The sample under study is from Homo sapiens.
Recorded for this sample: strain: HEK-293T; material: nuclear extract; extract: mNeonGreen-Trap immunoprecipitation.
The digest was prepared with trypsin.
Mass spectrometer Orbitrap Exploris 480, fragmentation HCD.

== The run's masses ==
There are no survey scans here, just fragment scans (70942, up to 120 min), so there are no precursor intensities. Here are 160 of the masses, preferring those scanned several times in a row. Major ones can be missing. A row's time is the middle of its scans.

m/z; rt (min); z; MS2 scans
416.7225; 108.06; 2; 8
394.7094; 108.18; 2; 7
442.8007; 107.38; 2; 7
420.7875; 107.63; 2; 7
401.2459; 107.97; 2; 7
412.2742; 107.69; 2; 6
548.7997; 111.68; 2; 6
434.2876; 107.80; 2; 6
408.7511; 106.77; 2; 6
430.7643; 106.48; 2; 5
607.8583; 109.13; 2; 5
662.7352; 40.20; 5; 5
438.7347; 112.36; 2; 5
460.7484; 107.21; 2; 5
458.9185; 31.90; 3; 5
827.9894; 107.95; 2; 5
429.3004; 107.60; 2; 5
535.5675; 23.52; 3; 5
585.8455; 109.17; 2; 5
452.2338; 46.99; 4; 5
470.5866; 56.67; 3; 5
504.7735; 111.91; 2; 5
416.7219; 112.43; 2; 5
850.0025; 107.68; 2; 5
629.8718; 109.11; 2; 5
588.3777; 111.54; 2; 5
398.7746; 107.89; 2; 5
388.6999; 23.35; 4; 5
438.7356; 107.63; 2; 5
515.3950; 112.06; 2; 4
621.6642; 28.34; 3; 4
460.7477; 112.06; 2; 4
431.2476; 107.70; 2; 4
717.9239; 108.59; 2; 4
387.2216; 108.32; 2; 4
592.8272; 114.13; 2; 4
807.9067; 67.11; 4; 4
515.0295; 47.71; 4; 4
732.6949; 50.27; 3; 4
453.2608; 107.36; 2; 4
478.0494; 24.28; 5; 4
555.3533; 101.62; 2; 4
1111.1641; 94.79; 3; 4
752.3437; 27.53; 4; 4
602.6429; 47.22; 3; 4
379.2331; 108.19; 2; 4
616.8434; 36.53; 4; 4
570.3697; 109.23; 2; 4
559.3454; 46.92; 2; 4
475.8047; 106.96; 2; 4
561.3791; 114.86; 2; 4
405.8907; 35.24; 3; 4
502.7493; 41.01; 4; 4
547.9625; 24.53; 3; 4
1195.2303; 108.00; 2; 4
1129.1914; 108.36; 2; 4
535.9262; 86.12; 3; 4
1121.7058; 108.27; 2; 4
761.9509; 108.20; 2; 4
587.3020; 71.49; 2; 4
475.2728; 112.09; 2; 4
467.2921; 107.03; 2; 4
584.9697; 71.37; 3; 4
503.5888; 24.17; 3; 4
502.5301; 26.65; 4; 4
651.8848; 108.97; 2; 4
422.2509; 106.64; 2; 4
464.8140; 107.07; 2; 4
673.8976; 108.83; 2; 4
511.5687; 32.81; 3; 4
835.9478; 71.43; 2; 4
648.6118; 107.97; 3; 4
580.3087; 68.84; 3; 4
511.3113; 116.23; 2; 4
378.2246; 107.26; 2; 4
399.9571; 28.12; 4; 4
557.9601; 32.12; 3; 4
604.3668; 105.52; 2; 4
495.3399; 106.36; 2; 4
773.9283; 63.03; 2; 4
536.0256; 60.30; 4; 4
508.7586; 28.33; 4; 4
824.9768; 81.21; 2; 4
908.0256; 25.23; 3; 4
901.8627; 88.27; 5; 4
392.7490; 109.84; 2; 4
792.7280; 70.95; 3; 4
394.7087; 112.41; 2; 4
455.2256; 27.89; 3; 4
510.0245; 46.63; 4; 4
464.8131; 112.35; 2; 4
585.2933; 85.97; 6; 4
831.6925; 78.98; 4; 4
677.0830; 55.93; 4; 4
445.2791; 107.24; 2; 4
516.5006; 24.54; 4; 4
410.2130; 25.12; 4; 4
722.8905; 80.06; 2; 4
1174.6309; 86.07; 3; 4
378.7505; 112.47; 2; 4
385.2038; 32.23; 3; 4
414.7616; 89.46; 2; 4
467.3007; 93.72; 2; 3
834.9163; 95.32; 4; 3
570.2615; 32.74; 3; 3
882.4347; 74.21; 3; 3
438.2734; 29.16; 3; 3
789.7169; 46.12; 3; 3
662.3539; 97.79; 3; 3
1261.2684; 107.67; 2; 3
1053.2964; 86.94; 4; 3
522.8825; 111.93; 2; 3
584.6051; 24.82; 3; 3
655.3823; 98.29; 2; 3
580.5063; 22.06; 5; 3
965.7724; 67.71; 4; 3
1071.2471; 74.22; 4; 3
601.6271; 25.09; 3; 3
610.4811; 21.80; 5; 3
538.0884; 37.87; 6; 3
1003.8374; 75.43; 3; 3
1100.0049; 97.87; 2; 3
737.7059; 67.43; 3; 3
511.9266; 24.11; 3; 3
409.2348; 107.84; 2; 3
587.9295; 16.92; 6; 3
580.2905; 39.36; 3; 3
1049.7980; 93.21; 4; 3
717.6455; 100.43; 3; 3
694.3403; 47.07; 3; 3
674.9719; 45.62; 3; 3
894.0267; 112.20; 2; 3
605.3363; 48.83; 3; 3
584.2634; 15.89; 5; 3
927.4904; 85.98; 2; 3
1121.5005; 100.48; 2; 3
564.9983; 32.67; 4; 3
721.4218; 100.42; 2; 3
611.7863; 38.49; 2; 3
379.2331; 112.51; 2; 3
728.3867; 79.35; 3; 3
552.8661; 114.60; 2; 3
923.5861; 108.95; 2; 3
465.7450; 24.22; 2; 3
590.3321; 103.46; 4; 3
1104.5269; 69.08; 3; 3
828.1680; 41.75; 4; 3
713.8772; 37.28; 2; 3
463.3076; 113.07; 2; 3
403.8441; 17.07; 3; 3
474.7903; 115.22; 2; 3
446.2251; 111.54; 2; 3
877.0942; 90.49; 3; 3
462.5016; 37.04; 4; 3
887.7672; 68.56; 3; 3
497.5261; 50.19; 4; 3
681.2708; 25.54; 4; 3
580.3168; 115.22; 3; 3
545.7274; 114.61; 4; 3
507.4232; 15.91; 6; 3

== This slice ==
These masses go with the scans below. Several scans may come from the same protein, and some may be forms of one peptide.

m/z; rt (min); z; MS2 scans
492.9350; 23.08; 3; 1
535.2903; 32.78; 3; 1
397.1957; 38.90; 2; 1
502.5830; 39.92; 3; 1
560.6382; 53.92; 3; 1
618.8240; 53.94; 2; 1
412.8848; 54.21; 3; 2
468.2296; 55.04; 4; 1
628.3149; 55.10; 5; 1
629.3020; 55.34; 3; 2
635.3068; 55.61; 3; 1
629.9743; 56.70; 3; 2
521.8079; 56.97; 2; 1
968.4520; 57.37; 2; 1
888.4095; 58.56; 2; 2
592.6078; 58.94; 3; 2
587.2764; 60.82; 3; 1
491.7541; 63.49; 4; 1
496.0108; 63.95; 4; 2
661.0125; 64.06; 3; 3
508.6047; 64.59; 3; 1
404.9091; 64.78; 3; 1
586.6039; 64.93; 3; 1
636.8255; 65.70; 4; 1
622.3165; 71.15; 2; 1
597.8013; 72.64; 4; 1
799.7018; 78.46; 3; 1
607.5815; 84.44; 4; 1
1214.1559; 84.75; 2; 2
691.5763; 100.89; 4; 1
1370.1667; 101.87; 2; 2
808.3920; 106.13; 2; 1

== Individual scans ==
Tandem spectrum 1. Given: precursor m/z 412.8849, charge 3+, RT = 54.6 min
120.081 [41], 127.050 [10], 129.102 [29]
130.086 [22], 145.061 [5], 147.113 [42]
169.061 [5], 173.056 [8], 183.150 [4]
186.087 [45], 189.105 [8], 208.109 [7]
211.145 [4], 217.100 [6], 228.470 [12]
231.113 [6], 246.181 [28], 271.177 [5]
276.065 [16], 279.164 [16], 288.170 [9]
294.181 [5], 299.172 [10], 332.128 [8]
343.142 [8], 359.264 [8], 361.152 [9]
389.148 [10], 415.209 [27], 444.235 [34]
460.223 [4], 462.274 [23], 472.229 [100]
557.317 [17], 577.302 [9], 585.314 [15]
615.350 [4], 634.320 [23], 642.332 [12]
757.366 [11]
Matched peaks:
147.113  y1
246.181  y2
359.264  y3
462.274  y4
577.302  y5
634.320  y6
129.102  y1-18
130.086  y1-17
415.209  b3-18
208.109  b3-18(2+)
472.229  b4-18
585.314  b5-18
642.332  b6-18
757.366  b7-18
145.061  internal GD-28
173.056  internal GD
189.105  internal CL-28
217.100  internal CL
276.065  internal GDC
332.128  internal DCL
389.148  internal LGDC
120.081  imm(F)
Match: EFRGLGDCLVK (prob. 99%)
From: ADP/ATP translocase 2 (SLC25A5, P05141) (or a close relative)

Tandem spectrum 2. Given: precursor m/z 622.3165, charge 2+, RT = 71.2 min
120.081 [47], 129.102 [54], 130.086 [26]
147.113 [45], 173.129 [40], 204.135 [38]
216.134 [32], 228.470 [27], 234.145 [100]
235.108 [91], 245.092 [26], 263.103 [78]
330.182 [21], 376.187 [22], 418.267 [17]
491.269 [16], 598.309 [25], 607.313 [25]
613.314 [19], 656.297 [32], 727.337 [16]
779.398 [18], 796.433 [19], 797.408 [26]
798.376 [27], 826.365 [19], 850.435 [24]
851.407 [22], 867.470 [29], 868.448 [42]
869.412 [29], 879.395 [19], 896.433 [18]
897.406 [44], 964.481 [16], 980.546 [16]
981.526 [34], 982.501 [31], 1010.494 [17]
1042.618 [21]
Matched peaks: none
Match: none found

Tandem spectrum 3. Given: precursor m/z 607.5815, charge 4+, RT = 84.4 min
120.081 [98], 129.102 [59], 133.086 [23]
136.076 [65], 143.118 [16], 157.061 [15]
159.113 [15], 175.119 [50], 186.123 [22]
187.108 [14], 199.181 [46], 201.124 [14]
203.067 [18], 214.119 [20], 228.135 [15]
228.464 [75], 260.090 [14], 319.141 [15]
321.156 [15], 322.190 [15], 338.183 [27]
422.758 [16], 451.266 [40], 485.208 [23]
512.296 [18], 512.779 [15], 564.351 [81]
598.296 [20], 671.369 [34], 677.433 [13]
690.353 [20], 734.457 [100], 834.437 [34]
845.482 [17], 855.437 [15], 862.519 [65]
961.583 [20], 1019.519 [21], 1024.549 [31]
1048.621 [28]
Matched peaks:
175.119  y1
338.183  y2
451.266  y3
564.351  y4
677.433  y5
734.457  y6
862.519  y7
961.583  y8
1048.621  y9
203.067  b2
260.090  b3
671.369  b7
834.437  b8
1019.519  b10
690.353  b13(2+)
321.156  y2-17
845.482  y7-17
159.113  internal VS-28
186.123  internal KG
187.108  internal VS
214.119  internal NV
228.135  internal VQ
319.141  internal GFN
120.081  imm(F)
136.076  imm(Y)
Match: SDGIKGLYQGFNVSVQGIIIYR (prob. 99%)
From: ADP/ATP translocase 2 (SLC25A5, P05141)

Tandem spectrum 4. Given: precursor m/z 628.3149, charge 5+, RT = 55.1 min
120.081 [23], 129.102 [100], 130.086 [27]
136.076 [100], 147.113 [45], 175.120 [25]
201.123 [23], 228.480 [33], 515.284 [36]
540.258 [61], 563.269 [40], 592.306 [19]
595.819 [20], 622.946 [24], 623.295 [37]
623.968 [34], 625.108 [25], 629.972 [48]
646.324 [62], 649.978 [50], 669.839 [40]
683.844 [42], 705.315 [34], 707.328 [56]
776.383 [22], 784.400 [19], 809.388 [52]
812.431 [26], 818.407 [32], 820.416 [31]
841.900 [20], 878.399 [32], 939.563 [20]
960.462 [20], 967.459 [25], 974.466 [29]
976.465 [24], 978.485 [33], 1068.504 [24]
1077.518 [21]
Matched peaks:
147.113  y1
812.431  y7
595.819  y10(2+)
563.269  b8(2+)
683.844  b10(2+)
540.258  b12(3+)
974.466  b15(2+)
649.978  b15(3+)
129.102  y1-18
130.086  y1-17
809.388  y14-17(2+)
136.076  imm(Y)
Match: YRYERLEDQLHDLTDLHQHETANLK (prob. 90%)
From: Transmembrane and coiled-coil domain protein 3 (TMCC3, Q9ULS5)

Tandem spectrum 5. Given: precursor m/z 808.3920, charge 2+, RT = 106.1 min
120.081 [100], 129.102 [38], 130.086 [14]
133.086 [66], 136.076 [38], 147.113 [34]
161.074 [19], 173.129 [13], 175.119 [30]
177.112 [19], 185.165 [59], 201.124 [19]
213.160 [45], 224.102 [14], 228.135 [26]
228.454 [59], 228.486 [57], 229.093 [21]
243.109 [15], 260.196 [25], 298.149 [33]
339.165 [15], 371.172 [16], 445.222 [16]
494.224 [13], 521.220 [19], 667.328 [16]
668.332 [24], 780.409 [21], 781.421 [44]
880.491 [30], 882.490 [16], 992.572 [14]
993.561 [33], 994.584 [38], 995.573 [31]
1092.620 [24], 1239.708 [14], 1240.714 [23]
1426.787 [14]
Matched peaks: none
Match: unidentified

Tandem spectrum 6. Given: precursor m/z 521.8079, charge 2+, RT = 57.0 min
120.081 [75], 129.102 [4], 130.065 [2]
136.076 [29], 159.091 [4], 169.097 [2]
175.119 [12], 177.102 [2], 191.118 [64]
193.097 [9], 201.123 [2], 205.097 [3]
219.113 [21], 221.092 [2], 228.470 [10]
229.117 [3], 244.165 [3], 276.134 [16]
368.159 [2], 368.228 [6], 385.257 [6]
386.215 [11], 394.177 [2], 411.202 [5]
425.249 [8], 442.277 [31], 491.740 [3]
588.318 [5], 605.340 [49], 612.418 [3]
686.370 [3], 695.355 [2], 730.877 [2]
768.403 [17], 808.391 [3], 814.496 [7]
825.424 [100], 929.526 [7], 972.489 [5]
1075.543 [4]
Matched peaks:
244.165  y2
612.418  y5
814.496  y7
929.526  y8
229.117  b2
686.370  b6
129.102  y1-18
201.123  a2
Match: IDCVVRIPK (prob. 75%)
From: ADP/ATP translocase 2 (SLC25A5, P05141) (or a close relative), if the peptide is right

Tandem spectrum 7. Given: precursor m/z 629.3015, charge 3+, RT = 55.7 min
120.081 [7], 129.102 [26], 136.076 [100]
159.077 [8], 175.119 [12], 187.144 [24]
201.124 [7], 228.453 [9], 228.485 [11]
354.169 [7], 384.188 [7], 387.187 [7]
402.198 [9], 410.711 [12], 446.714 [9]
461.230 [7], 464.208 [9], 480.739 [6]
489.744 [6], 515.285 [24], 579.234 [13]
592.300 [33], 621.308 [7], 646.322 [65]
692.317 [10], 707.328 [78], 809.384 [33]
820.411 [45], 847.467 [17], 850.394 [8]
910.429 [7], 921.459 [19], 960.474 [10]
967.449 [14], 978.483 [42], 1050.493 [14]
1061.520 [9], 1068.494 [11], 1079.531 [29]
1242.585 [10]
Matched peaks:
592.300  y4
707.328  y5
354.169  y5(2+)
820.411  y6
410.711  y6(2+)
921.459  y7
461.230  y7(2+)
978.483  y8
489.744  y8(2+)
1061.520  y9
402.198  b4
515.285  b5
129.102  y1-18
960.474  y8-18
480.739  y8-18(2+)
384.188  b4-18
159.077  internal GT
387.187  internal GTDI
136.076  imm(Y)
Match: KGTDIM(ox)YT(-h2o)GTLDCWRK (prob. 40%) / KGT(-h2o)DIM(ox)YTGTLDCWRK (prob. 30%) / KGTD(-h2o)IM(ox)YTGTLDCWRK (prob. 10%)
From: ADP/ATP translocase 2 (SLC25A5, P05141), if the peptide is right

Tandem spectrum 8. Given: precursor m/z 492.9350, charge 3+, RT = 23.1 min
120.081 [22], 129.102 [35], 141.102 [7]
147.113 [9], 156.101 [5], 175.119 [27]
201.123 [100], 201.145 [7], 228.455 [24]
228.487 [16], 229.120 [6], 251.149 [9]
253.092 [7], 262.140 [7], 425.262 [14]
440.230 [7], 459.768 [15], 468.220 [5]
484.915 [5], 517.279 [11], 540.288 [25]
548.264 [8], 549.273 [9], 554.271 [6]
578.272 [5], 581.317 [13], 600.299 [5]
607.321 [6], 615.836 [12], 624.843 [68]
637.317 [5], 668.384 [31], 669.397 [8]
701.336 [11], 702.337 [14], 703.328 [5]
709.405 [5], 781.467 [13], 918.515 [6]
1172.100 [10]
Matched peaks:
175.119  y1
425.262  y3
540.288  y4
668.384  y5
781.467  y6
459.768  y7(2+)
517.279  y8(2+)
624.843  y10(2+)
229.120  b2
615.836  y10-18(2+)
201.123  a2
251.149  internal HL
253.092  internal DH
468.220  internal SKDH
Match: DISKDHLKDIHR (prob. 99%)
From: Transmembrane and coiled-coil domain protein 3 (TMCC3, Q9ULS5)

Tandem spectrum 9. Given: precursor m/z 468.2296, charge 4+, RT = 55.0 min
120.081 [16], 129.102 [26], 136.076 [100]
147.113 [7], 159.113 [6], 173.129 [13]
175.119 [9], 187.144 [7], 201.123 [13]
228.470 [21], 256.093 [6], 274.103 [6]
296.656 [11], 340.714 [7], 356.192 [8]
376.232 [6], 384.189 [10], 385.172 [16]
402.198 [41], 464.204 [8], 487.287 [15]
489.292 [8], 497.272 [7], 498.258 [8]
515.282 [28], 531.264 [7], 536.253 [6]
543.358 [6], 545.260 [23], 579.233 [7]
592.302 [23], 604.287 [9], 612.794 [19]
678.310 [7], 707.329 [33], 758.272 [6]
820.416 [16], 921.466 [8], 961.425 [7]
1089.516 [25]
Matched peaks:
147.113  y1
489.292  y3
592.302  y4
296.656  y4(2+)
707.329  y5
820.416  y6
921.466  y7
531.264  y9(2+)
612.794  y10(2+)
678.310  y11(2+)
402.198  b4
515.282  b5
129.102  y1-18
604.287  y10-17(2+)
384.189  b4-18
385.172  b4-17
497.272  b5-18
498.258  b5-17
487.287  a5
256.093  internal GTD-18
274.103  internal GTD
136.076  imm(Y)
Match: KGTDIMYT(-h2o)GTLDCWRK (prob. 75%) / KGTDIMYTGT(-h2o)LDCWRK (prob. 15%)
From: ADP/ATP translocase 2 (SLC25A5, P05141)

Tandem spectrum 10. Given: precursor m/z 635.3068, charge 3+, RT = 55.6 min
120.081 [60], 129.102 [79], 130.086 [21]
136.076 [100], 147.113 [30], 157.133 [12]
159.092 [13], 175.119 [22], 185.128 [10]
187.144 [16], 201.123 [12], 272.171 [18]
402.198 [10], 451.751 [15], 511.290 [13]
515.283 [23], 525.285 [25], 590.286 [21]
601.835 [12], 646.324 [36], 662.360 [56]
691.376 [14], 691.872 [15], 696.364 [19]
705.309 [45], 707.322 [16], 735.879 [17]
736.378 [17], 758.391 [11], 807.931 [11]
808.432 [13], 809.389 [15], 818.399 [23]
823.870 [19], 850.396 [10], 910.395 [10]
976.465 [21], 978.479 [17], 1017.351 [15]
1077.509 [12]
Matched peaks:
147.113  y1
707.322  y5
978.479  y8
402.198  b4
515.283  b5
129.102  y1-18
130.086  y1-17
590.286  b11-18(2+)
136.076  imm(Y)
159.092  imm(W)
Match: KGTDIM(ox)YTGTLDCWRK (prob. 90%)
From: ADP/ATP translocase 2 (SLC25A5, P05141)

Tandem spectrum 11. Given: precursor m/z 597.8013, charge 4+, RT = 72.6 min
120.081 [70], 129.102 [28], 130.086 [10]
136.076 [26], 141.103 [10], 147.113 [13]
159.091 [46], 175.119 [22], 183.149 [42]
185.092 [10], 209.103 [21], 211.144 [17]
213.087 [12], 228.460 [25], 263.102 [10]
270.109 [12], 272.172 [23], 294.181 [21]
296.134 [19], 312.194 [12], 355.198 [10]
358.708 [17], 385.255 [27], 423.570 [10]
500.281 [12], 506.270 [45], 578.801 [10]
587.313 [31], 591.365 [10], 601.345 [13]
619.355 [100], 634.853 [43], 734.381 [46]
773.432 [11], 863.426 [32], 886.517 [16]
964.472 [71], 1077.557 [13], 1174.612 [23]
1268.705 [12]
Matched peaks:
147.113  y1
773.432  y6
886.517  y7
1268.705  y11
634.853  y11(2+)
423.570  y11(3+)
129.102  y1-18
130.086  y1-17
120.081  imm(F)
Match: GGSDTNLNFDVPDGILDFHKVK (prob. 60%)
From: Transmembrane and coiled-coil domain protein 3 (TMCC3, Q9ULS5), if the peptide is right
Likely co-fragmented peptide: HASPILPITEFSDIPR (3+, m/z 598.32): y1 175.119, b2 209.103, y2 272.172, b3 296.134, y3 385.255, y4 500.281, b5 506.270, y5 587.313, b6 619.355, y6 734.381, y7 863.426, y8 964.472, y9 1077.557, y10 1174.612

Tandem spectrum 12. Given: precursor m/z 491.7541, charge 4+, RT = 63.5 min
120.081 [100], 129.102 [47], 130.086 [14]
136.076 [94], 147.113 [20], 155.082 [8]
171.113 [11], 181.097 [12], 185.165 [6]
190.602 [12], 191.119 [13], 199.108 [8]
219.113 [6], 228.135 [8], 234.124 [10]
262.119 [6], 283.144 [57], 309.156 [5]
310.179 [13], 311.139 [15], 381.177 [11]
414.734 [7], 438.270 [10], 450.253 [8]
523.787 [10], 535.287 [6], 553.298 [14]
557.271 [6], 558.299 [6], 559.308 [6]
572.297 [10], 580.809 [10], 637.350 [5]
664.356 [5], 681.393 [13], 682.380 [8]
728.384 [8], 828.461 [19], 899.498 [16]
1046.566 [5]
Matched peaks:
147.113  y1
310.179  y2
438.270  y3
553.298  y4
681.393  y5
828.461  y6
414.734  y6(2+)
899.498  y7
450.253  y7(2+)
1046.566  y8
523.787  y8(2+)
580.809  y9(2+)
637.350  y10(2+)
728.384  y12(2+)
311.139  b2
129.102  y1-18
130.086  y1-17
535.287  y4-18
572.297  y9-17(2+)
283.144  a2
171.113  internal PT-28
181.097  internal PT-18
191.119  internal FA-28
199.108  internal PT
219.113  internal FA
228.135  internal LN
234.124  internal NF-28
262.119  internal NF
381.177  internal PTQ(-nh3)A
120.081  imm(F)
136.076  imm(Y)
Match: YFPTQ(-nh3)ALNFAFKDKYK (prob. 35%) / YFPTQALN(-nh3)FAFKDKYK (prob. 30%)
From: ADP/ATP translocase 2 (SLC25A5, P05141) (or a close relative), if the peptide is right

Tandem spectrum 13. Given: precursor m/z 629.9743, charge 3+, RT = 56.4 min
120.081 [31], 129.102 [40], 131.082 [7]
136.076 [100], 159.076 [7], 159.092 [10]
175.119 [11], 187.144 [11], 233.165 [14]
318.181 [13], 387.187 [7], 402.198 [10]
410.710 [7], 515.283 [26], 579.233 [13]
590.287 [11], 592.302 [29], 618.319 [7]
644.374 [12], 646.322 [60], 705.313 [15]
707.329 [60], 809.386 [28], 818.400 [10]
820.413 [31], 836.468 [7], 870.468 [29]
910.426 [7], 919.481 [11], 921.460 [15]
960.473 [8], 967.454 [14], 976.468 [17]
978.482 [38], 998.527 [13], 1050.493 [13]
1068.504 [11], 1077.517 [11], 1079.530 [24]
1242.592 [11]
Against scan 10, the neutral mass is about 16.00 Da lighter. Shared peaks include that scan's b4, b5, y5 and y8.
Matched peaks:
592.302  y4
707.329  y5
820.413  y6
410.710  y6(2+)
921.460  y7
978.482  y8
1079.530  y9
1242.592  y10
402.198  b4
515.283  b5
646.322  b6
809.386  b7
910.426  b8
967.454  b9
1068.504  b10
129.102  y1-18
960.473  y8-18
1050.493  b10-18
131.082  internal GT-28
159.076  internal GT
387.187  internal GTDI
136.076  imm(Y)
159.092  imm(W)
Match: KGTDIMYTGTLDCWRK (prob. 99%)
From: ADP/ATP translocase 2 (SLC25A5, P05141)

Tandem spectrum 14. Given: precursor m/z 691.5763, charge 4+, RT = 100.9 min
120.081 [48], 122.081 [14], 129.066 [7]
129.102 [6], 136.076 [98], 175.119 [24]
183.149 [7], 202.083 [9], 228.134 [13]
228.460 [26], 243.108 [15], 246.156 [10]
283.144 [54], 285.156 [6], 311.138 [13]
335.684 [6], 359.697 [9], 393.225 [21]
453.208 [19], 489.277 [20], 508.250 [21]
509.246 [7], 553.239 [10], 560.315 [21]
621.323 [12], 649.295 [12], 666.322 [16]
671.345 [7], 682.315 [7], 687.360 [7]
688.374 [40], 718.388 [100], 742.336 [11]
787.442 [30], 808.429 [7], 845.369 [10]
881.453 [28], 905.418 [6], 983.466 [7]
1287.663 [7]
Matched peaks: none
Match: no peptide assigned

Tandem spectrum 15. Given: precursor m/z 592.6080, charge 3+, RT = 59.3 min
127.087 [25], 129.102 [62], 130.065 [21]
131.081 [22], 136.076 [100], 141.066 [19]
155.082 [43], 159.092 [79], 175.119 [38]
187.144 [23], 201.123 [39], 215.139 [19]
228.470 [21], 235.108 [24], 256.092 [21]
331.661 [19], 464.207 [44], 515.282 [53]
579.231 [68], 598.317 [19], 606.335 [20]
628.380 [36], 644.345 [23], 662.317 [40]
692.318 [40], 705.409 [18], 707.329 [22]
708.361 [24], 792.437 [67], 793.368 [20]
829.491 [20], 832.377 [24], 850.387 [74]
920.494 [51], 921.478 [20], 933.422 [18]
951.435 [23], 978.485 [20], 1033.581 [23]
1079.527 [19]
Relative to scan 10, this peptide measures about 128.10 Da lighter. The peaks in common include scan 10's b5. Moved by the same mass: that scan's y5 to 579.231 (y4 here), y8 to 850.387 (y7 here).
Matched peaks:
175.119  y1
464.207  y3
579.231  y4
692.318  y5
793.368  y6
850.387  y7
951.435  y8
515.282  b5
662.317  b6
331.661  b6(2+)
832.377  y7-18
933.422  y8-18
598.317  b6-64
187.144  internal TL-28
215.139  internal TL
136.076  imm(Y)
159.092  imm(W)
Match: KGTDIM(ox)YTGTLDCWR (prob. 99%)
From: ADP/ATP translocase 2 (SLC25A5, P05141)

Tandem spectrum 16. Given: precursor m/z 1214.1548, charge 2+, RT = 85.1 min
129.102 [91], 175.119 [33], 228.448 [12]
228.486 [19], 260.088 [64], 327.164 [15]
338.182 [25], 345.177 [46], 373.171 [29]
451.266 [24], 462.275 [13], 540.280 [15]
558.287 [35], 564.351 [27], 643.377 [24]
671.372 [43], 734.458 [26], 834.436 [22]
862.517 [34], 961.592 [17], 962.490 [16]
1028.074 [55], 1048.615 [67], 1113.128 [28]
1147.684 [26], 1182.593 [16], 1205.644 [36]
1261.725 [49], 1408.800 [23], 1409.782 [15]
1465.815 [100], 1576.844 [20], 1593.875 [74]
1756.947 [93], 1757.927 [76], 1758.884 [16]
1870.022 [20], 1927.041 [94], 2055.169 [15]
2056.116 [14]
Same neutral mass as scan 3, at another charge. Recurring here: that scan's y1, y2, y3, y4, y6, y7, y8 and y9.
Matched peaks:
175.119  y1
338.182  y2
451.266  y3
564.351  y4
734.458  y6
862.517  y7
961.592  y8
1048.615  y9
1147.684  y10
1261.725  y11
1408.800  y12
1465.815  y13
1593.875  y14
1756.947  y15
1870.022  y16
1927.041  y17
1028.074  y18(2+)
1113.128  y20(2+)
260.088  b3
373.171  b4
558.287  b6
671.372  b7
834.436  b8
962.490  b9
1576.844  y14-17
540.280  b6-18
345.177  a4
643.377  a7
1205.644  precursor-17(2+)
Match: SDGIKGLYQGFNVSVQGIIIYR (prob. 99%)
From: ADP/ATP translocase 2 (SLC25A5, P05141)

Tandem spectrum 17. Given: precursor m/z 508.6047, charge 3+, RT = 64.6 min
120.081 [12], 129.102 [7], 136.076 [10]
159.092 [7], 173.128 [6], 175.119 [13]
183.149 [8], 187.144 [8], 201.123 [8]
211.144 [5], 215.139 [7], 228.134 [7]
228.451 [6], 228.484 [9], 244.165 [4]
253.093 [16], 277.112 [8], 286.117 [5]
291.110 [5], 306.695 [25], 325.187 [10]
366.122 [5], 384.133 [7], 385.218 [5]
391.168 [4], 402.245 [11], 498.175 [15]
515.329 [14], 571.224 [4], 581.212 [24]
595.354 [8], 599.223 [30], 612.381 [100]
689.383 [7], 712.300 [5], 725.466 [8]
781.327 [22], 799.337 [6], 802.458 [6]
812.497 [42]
Matched peaks:
175.119  y1
402.245  y3
515.329  y4
612.381  y5
306.695  y5(2+)
725.466  y6
812.497  y7
253.093  b2
384.133  b3
498.175  b4
599.223  b5
712.300  b6
799.337  b7
385.218  y3-17
595.354  y5-17
366.122  b3-18
581.212  b5-18
291.110  b5-18(2+)
781.327  b7-18
391.168  b7-18(2+)
571.224  a5
173.128  internal LS-28
183.149  internal LP-28
187.144  internal TL-28
201.123  internal LS
211.144  internal LP
215.139  internal TL
228.134  internal LN
325.187  internal PLN
Match: HDMNTLSLPLNIR (prob. 99%)
From: Transmembrane and coiled-coil domain protein 3 (TMCC3, Q9ULS5)

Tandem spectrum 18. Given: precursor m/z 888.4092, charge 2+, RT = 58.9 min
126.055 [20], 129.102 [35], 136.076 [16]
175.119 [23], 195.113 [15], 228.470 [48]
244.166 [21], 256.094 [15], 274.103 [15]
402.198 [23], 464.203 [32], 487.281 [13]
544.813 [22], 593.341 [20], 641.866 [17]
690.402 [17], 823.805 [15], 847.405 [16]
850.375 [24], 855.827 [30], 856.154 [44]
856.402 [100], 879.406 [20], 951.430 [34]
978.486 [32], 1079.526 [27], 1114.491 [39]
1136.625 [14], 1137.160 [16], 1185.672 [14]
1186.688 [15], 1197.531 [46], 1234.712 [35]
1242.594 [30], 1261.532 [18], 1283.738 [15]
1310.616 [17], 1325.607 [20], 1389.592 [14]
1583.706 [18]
The same neutral mass as scan 15, in a different charge state and at about the same time. Recurring here: scan 15's y1, y3, y7 and y8.
Matched peaks:
175.119  y1
464.203  y3
850.375  y7
951.430  y8
1114.491  y9
1261.532  y10
402.198  b4
1197.531  y10-64
1310.616  y11-64
1583.706  b14-18
856.402  precursor-64(2+)
879.406  precursor-18(2+)
274.103  internal GTD
136.076  imm(Y)
Match: KGTDIM(ox)YTGTLDCWR (prob. 99%)
From: ADP/ATP translocase 2 (SLC25A5, P05141)

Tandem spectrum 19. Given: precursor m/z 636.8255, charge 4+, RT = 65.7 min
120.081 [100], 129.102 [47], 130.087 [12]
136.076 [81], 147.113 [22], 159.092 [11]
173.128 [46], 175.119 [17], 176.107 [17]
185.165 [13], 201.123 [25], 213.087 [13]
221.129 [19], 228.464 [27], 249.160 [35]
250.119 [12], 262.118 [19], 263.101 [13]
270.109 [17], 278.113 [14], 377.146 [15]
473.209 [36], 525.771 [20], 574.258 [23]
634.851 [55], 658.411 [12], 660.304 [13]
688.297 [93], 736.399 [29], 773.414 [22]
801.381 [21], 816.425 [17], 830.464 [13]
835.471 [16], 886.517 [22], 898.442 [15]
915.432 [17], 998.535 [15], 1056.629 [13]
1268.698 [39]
Matched peaks:
147.113  y1
658.411  y5
886.517  y7
1056.629  y9
1268.698  y11
634.851  y11(2+)
473.209  b5
574.258  b6
688.297  b7
801.381  b8
915.432  b9
129.102  y1-18
130.087  y1-17
660.304  a7
213.087  internal PD
262.118  internal NF
263.101  internal FD
270.109  internal PDG
377.146  internal NFD
120.081  imm(F)
Match: RGGSDTNLNFDVPDGILDFHKVK (prob. 90%)
From: Transmembrane and coiled-coil domain protein 3 (TMCC3, Q9ULS5)

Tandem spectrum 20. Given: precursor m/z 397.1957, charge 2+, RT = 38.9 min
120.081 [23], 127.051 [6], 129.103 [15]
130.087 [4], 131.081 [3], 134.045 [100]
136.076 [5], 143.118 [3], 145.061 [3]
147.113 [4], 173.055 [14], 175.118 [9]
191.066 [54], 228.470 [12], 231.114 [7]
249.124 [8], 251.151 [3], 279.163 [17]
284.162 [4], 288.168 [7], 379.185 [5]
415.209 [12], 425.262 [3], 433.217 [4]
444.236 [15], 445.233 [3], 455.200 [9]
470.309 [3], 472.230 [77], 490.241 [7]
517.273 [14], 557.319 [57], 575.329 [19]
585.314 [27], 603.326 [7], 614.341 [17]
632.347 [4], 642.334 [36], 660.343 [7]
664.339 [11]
Matched peaks:
134.045  y1
191.066  y2
517.273  y5
664.339  y6
433.217  b3
490.241  b4
603.326  b5
660.343  b6
173.055  y2-18
415.209  b3-18
472.230  b4-18
585.314  b5-18
642.334  b6-18
249.124  a2
575.329  a5
120.081  imm(F)
Match: EFRGLGD (prob. 99%)
From: ADP/ATP translocase 2 (SLC25A5, P05141) (or a close relative)

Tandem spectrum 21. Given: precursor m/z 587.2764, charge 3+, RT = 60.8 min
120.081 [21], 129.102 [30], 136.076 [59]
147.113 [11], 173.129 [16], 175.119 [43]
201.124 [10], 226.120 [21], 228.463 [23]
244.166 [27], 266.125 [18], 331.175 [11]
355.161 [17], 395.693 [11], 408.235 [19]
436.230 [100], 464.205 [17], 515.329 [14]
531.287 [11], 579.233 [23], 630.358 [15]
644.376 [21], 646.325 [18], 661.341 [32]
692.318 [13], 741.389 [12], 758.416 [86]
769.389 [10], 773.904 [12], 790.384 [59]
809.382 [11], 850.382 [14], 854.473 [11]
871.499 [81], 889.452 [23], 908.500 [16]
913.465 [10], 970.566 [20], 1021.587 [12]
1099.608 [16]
Compared with scan 15, this peptide measures about 15.99 Da lighter. Shared peaks include scan 15's y1, y3, y4, y5 and y7. Shifted by that mass: that scan's b6 to 646.325.
Matched peaks:
175.119  y1
464.205  y3
579.233  y4
692.318  y5
850.382  y7
646.325  b6
809.382  b7
136.076  imm(Y)
Match: KGTDIMYTGTLDCWR (prob. 99%)
From: ADP/ATP translocase 2 (SLC25A5, P05141)
Likely co-fragmented peptide: HQGLPQEVLNENLLR (3+, m/z 587.32): b2 266.125, b4 436.230, y4 515.329, b6 661.341, y6 758.416, b7 790.384, y7 871.499, b8 889.452, y8 970.566, y9 1099.608

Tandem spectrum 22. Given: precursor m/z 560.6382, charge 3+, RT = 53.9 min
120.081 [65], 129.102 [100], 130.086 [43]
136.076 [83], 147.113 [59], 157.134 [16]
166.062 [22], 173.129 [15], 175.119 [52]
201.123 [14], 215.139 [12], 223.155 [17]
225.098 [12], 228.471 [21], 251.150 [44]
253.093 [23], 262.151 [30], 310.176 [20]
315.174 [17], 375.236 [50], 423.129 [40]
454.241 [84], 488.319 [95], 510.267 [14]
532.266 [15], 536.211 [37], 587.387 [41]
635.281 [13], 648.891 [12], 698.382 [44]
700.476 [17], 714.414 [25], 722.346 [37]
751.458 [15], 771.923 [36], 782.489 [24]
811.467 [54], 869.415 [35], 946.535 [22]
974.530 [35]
Matched peaks:
175.119  y1
648.891  y11(2+)
714.414  y12(2+)
771.923  y13(2+)
253.093  b2
751.458  y6-17
225.098  a2
Match: HDMNTLSLPLNIRR (prob. 90%)
From: Transmembrane and coiled-coil domain protein 3 (TMCC3, Q9ULS5)

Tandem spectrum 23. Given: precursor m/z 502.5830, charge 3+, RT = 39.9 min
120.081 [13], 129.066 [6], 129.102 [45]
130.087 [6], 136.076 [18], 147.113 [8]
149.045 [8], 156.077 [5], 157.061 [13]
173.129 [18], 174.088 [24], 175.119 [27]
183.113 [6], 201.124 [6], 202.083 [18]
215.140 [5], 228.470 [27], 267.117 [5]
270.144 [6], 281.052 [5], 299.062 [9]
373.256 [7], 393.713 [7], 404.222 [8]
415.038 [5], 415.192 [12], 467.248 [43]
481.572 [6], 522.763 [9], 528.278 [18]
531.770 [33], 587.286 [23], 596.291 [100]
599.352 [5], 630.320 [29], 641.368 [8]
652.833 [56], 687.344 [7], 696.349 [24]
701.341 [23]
Matched peaks:
175.119  y1
404.222  y4
630.320  y6
393.713  y7(2+)
467.248  y8(2+)
531.770  y9(2+)
596.291  y10(2+)
652.833  y11(2+)
696.349  y12(2+)
202.083  b2
587.286  b10(2+)
522.763  y9-18(2+)
687.344  y12-18(2+)
174.088  a2
173.129  internal SL-28
183.113  internal SL-18
201.124  internal SL
120.081  imm(F)
Match: NSLEEFRPEASAR (prob. 99%)
From: Transmembrane and coiled-coil domain protein 3 (TMCC3, Q9ULS5)

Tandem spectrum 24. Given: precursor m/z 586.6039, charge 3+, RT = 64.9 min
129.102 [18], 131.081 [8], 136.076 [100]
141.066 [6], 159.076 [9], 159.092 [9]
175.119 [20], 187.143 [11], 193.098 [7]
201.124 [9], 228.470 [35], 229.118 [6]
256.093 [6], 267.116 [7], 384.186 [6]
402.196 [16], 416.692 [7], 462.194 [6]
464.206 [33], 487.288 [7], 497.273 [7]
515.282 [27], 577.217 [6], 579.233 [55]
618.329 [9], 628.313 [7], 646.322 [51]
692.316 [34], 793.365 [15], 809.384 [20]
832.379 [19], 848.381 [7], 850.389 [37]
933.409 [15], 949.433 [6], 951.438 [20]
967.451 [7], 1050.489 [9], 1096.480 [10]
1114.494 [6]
Compared with scan 15, this peptide measures about 18.01 Da lighter. Recurring here: scan 15's b5, y1, y3, y4, y5, y6 and y7. Moved by the same mass: that scan's y8 to 933.409.
Matched peaks:
175.119  y1
464.206  y3
579.233  y4
692.316  y5
793.365  y6
850.389  y7
933.409  y8
1096.480  y9
402.196  b4
515.282  b5
832.379  y7-18
416.692  y7-18(2+)
384.186  b4-18
497.273  b5-18
487.288  a5
131.081  internal GT-28
141.066  internal T(-h2o)G
159.076  internal GT
201.124  internal DI-28
229.118  internal DI
136.076  imm(Y)
159.092  imm(W)
Match: KGTDIM(ox)YT(-h2o)GTLDCWR (prob. 65%) / KGTD(-h2o)IM(ox)YTGTLDCWR (prob. 10%) / KGT(-h2o)DIM(ox)YTGTLDCWR (prob. 10%)
From: ADP/ATP translocase 2 (SLC25A5, P05141)

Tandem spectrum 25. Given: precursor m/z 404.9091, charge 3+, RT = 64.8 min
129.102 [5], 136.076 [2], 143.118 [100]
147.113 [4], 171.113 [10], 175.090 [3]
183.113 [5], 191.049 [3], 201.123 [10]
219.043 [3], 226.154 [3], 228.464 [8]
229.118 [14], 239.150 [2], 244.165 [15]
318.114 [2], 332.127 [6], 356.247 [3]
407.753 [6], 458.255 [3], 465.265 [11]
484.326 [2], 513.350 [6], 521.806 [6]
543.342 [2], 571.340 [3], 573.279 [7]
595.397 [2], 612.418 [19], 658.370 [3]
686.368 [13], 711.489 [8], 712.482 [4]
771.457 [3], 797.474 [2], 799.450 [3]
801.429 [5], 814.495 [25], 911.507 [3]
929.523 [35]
Matched peaks:
147.113  y1
244.165  y2
513.350  y4
612.418  y5
711.489  y6
356.247  y6(2+)
814.495  y7
407.753  y7(2+)
929.523  y8
465.265  y8(2+)
521.806  y9(2+)
171.113  b2
129.102  y1-18
226.154  y2-18
595.397  y5-17
797.474  y7-17
911.507  y8-18
143.118  a2
191.049  internal DC-28
201.123  internal ID-28
219.043  internal DC
229.118  internal ID
318.114  internal DCV
332.127  internal IDC
458.255  internal CVVR
Match: GIIDCVVRIPK (prob. 99%)
From: ADP/ATP translocase 2 (SLC25A5, P05141) (or a close relative)

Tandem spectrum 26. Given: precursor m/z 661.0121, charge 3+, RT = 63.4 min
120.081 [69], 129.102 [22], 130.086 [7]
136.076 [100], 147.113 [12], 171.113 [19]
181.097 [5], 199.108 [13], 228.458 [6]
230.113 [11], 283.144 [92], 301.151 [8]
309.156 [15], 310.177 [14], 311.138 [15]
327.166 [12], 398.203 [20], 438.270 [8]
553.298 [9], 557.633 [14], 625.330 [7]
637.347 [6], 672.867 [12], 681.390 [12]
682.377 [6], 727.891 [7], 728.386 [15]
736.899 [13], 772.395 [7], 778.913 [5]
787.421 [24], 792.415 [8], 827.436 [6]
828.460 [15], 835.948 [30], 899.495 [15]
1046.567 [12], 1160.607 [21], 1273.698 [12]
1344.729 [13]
Matched peaks:
147.113  y1
310.177  y2
438.270  y3
553.298  y4
681.390  y5
828.460  y6
899.495  y7
1046.567  y8
1160.607  y9
1273.698  y10
637.347  y10(2+)
1344.729  y11
672.867  y11(2+)
736.899  y12(2+)
787.421  y13(2+)
835.948  y14(2+)
557.633  y14(3+)
311.138  b2
129.102  y1-18
130.086  y1-17
727.891  y12-18(2+)
728.386  y12-17(2+)
778.913  y13-17(2+)
283.144  a2
171.113  internal PT-28
181.097  internal PT-18
199.108  internal PT
230.113  internal TQ
301.151  internal TQA
309.156  internal PTQ-18
327.166  internal PTQ
398.203  internal PTQA
625.330  internal PTQALN
120.081  imm(F)
136.076  imm(Y)
Match: YFPTQALNFAFKDKYK (prob. 99%)
From: ADP/ATP translocase 2 (SLC25A5, P05141) (or a close relative)

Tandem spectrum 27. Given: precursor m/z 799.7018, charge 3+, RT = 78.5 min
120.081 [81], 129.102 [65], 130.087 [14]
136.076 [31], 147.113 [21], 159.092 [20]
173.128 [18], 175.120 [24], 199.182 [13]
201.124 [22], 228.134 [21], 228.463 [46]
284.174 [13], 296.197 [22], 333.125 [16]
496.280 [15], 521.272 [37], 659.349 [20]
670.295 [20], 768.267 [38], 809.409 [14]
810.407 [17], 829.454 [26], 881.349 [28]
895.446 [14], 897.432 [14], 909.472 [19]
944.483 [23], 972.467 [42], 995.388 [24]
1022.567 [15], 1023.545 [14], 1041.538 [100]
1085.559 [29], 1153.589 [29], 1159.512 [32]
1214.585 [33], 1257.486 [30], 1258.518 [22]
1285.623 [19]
Matched peaks:
147.113  y1
284.174  y2
659.349  y5
829.454  y7
944.483  y8
1041.538  y9
521.272  y9(2+)
768.267  b7
881.349  b8
995.388  b9
1257.486  b11
129.102  y1-18
130.087  y1-17
670.295  b7-98
1159.512  b11-98
228.134  internal NL
496.280  internal PDGIL
120.081  imm(F)
Match: RGGS(ph)DTNLNFDVPDGILDFHK (prob. 85%) / RGGSDT(ph)NLNFDVPDGILDFHK (prob. 10%)
From: Transmembrane and coiled-coil domain protein 3 (TMCC3, Q9ULS5)

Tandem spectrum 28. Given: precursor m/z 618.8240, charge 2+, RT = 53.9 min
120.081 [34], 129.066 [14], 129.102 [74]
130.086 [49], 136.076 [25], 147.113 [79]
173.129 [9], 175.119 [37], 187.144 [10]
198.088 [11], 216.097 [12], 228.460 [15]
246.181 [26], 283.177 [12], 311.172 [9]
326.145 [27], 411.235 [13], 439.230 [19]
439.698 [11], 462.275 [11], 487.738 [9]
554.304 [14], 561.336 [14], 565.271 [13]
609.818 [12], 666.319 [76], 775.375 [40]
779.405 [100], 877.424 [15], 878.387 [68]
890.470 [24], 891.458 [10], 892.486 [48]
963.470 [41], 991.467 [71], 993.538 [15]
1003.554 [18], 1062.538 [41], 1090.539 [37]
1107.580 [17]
The same neutral mass as scan 1, at another charge. Shared peaks include that scan's y1, y2 and y4.
Matched peaks:
147.113  y1
246.181  y2
462.275  y4
554.304  y10(2+)
775.375  b7
878.387  b8
439.698  b8(2+)
991.467  b9
1090.539  b10
129.102  y1-18
130.086  y1-17
963.470  a9
1062.538  a10
609.818  precursor-18(2+)
120.081  imm(F)
Match: EFRGLGDCLVK (prob. 99%)
From: ADP/ATP translocase 2 (SLC25A5, P05141) (or a close relative)

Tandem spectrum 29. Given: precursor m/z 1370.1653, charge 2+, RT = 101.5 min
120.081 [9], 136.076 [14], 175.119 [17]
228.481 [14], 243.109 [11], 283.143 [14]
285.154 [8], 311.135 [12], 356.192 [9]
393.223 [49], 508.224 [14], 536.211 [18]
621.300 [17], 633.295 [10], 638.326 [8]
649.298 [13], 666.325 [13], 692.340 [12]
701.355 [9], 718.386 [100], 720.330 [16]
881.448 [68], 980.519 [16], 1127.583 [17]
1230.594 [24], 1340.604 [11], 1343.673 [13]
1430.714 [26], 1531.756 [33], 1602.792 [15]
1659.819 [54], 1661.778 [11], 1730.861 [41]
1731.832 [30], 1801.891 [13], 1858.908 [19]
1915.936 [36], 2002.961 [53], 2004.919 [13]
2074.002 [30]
Matched peaks:
175.119  y1
393.223  y3
718.386  y6
881.448  y7
980.519  y8
1127.583  y9
1230.594  y10
1343.673  y11
1430.714  y12
1531.756  y13
1602.792  y14
1659.819  y15
1730.861  y16
1801.891  y17
1915.936  y19
2002.961  y20
2074.002  y21
311.135  b2
666.325  b6
701.355  y6-17
536.211  b5-17
649.298  b6-17
720.330  b7-17
2004.919  b21-17
283.143  a2
638.326  a6
243.109  internal AGN
285.154  internal GNL
356.192  internal AGNL
120.081  imm(F)
136.076  imm(Y)
Match: YFAGNLASGGAAGATSLCFVYPLDFAR (prob. 99%)
From: ADP/ATP translocase 2 (SLC25A5, P05141) (or a close relative)

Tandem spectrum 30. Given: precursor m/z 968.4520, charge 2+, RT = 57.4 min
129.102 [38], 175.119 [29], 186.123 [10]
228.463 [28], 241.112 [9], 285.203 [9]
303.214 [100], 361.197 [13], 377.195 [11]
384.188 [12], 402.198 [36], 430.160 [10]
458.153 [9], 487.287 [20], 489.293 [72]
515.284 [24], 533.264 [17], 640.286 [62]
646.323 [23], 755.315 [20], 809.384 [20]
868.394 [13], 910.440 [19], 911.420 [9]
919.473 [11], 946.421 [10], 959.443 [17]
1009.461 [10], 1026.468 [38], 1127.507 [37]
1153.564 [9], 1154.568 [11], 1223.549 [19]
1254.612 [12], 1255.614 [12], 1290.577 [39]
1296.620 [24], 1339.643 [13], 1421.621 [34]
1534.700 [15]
Against scan 13, this peptide measures about 47.99 Da heavier. Shared peaks include that scan's b4, b5, b6, b7 and b8. Shifted by that mass: scan 13's y4 to 640.286, y5 to 755.315, y6 to 868.394, y8 to 1026.468, y9 to 1127.507.
Matched peaks:
303.214  y2
489.293  y3
640.286  y4
755.315  y5
868.394  y6
1026.468  y8
1127.507  y9
1290.577  y10
1421.621  y11
1534.700  y12
186.123  b2
402.198  b4
515.284  b5
646.323  b6
809.384  b7
910.440  b8
1296.620  b12
129.102  y1-18
285.203  y2-18
384.188  b4-18
487.287  a5
959.443  precursor-18(2+)
Match: KGTDIMYTGTLDC(triox)WRK (prob. 90%)
From: ADP/ATP translocase 2 (SLC25A5, P05141)

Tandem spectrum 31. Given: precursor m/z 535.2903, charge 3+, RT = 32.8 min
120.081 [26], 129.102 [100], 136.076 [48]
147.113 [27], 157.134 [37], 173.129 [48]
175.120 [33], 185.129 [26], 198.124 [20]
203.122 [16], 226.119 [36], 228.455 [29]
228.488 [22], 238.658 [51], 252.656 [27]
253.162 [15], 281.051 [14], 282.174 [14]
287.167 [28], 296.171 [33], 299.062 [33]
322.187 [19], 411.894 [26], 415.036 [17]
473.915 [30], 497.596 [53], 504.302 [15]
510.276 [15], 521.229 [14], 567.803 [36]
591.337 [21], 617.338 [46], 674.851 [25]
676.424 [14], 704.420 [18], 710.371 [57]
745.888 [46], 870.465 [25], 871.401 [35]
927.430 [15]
Matched peaks:
175.120  y1
322.187  y2
226.119  y3(2+)
567.803  y10(2+)
617.338  y11(2+)
674.851  y12(2+)
710.371  y13(2+)
473.915  y13(3+)
745.888  y14(2+)
497.596  y14(3+)
185.129  b2
157.134  a2
120.081  imm(F)
Match: LAADVGK(me)AGAEREFR (prob. 45%) / LAADVGKAGAER(me)EFR (prob. 35%)
From: ADP/ATP translocase 2 (SLC25A5, P05141)

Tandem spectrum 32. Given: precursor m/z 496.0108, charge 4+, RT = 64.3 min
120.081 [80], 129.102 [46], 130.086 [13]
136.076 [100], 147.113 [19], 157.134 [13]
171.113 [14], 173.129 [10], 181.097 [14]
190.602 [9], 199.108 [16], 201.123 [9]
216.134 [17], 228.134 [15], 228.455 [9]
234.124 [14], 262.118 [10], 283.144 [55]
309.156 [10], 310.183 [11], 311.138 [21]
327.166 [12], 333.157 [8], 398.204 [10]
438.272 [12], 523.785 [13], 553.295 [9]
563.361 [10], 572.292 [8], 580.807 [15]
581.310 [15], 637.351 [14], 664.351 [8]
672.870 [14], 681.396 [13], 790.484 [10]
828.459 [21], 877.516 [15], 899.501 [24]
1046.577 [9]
Same neutral mass as scan 26, in a different charge state. The peaks in common include scan 26's y3, y4, y5, y6, y7, y8, y10(2+) and y11(2+).
Matched peaks:
147.113  y1
438.272  y3
553.295  y4
681.396  y5
828.459  y6
899.501  y7
1046.577  y8
523.785  y8(2+)
580.807  y9(2+)
637.351  y10(2+)
672.870  y11(2+)
311.138  b2
129.102  y1-18
130.086  y1-17
572.292  y9-17(2+)
664.351  y11-17(2+)
283.144  a2
171.113  internal PT-28
181.097  internal PT-18
199.108  internal PT
228.134  internal LN
234.124  internal NF-28
262.118  internal NF
309.156  internal PTQ-18
327.166  internal PTQ
333.157  internal NFA
398.204  internal PTQA
120.081  imm(F)
136.076  imm(Y)
581.310  y9(2+)+i
Match: YFPTQALNFAFKDKYK (prob. 99%)
From: ADP/ATP translocase 2 (SLC25A5, P05141) (or a close relative)

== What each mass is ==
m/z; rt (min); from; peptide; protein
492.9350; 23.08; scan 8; DISKDHLKDIHR; TMCC3
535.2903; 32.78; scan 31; LAADVGK(me)AGAEREFR (site uncertain); SLC25A5
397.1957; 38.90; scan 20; EFRGLGD; SLC25A5 (or a close relative)
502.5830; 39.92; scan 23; NSLEEFRPEASAR; TMCC3
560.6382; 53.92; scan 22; HDMNTLSLPLNIRR; TMCC3
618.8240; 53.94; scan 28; EFRGLGDCLVK; SLC25A5 (or a close relative)
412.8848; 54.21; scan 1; EFRGLGDCLVK; SLC25A5 (or a close relative)
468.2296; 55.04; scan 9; KGTDIMYT(-h2o)GTLDCWRK (site uncertain); SLC25A5
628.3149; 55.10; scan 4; YRYERLEDQLHDLTDLHQHETANLK; TMCC3
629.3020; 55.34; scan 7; KGTDIM(ox)YT(-h2o)GTLDCWRK (only a guess); SLC25A5, if the peptide is right
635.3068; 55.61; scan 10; KGTDIM(ox)YTGTLDCWRK; SLC25A5
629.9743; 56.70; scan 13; KGTDIMYTGTLDCWRK; SLC25A5
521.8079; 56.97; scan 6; IDCVVRIPK (uncertain); SLC25A5 (or a close relative), if the peptide is right
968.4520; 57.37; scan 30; KGTDIMYTGTLDC(triox)WRK; SLC25A5
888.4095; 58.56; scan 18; KGTDIM(ox)YTGTLDCWR; SLC25A5
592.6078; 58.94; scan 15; KGTDIM(ox)YTGTLDCWR; SLC25A5
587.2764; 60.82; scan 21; KGTDIMYTGTLDCWR; SLC25A5
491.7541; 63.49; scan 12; YFPTQ(-nh3)ALNFAFKDKYK (only a guess); SLC25A5 (or a close relative), if the peptide is right
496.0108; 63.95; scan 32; YFPTQALNFAFKDKYK; SLC25A5 (or a close relative)
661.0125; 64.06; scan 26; YFPTQALNFAFKDKYK; SLC25A5 (or a close relative)
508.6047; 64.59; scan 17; HDMNTLSLPLNIR; TMCC3
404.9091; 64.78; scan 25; GIIDCVVRIPK; SLC25A5 (or a close relative)
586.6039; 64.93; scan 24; KGTDIM(ox)YT(-h2o)GTLDCWR (site uncertain); SLC25A5
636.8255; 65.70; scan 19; RGGSDTNLNFDVPDGILDFHKVK; TMCC3
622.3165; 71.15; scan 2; unassigned; -
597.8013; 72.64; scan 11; GGSDTNLNFDVPDGILDFHKVK (uncertain); TMCC3, if the peptide is right
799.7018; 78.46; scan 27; RGGS(ph)DTNLNFDVPDGILDFHK (site uncertain); TMCC3
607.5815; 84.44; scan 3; SDGIKGLYQGFNVSVQGIIIYR; SLC25A5
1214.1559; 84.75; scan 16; SDGIKGLYQGFNVSVQGIIIYR; SLC25A5
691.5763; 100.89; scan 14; unassigned; -
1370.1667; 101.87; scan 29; YFAGNLASGGAAGATSLCFVYPLDFAR; SLC25A5 (or a close relative)
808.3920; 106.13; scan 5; unassigned; -

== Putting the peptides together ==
- Scans 1, 3, 9, 10, 13, 15, 16, 18, 20, 21, 24, 25, 26, 28, 29, 30, 31 and 32: 9 peptides of ADP/ATP translocase 2 (SLC25A5, P05141). These scans cover residues 53-63, 81-96, 112-138, 141-163, 167-188 and 245-260 of its 298 residues. 5 of the peptides could also come from a close relative. Scans 6, 7 and 12 may belong here too.
- Scans 4, 8, 17, 19, 22, 23 and 27: 7 peptides of Transmembrane and coiled-coil domain protein 3 (TMCC3, Q9ULS5). These scans cover residues 30-65, 154-165, 225-237 and 331-355 of its 477 residues. Scan 11 may belong here too.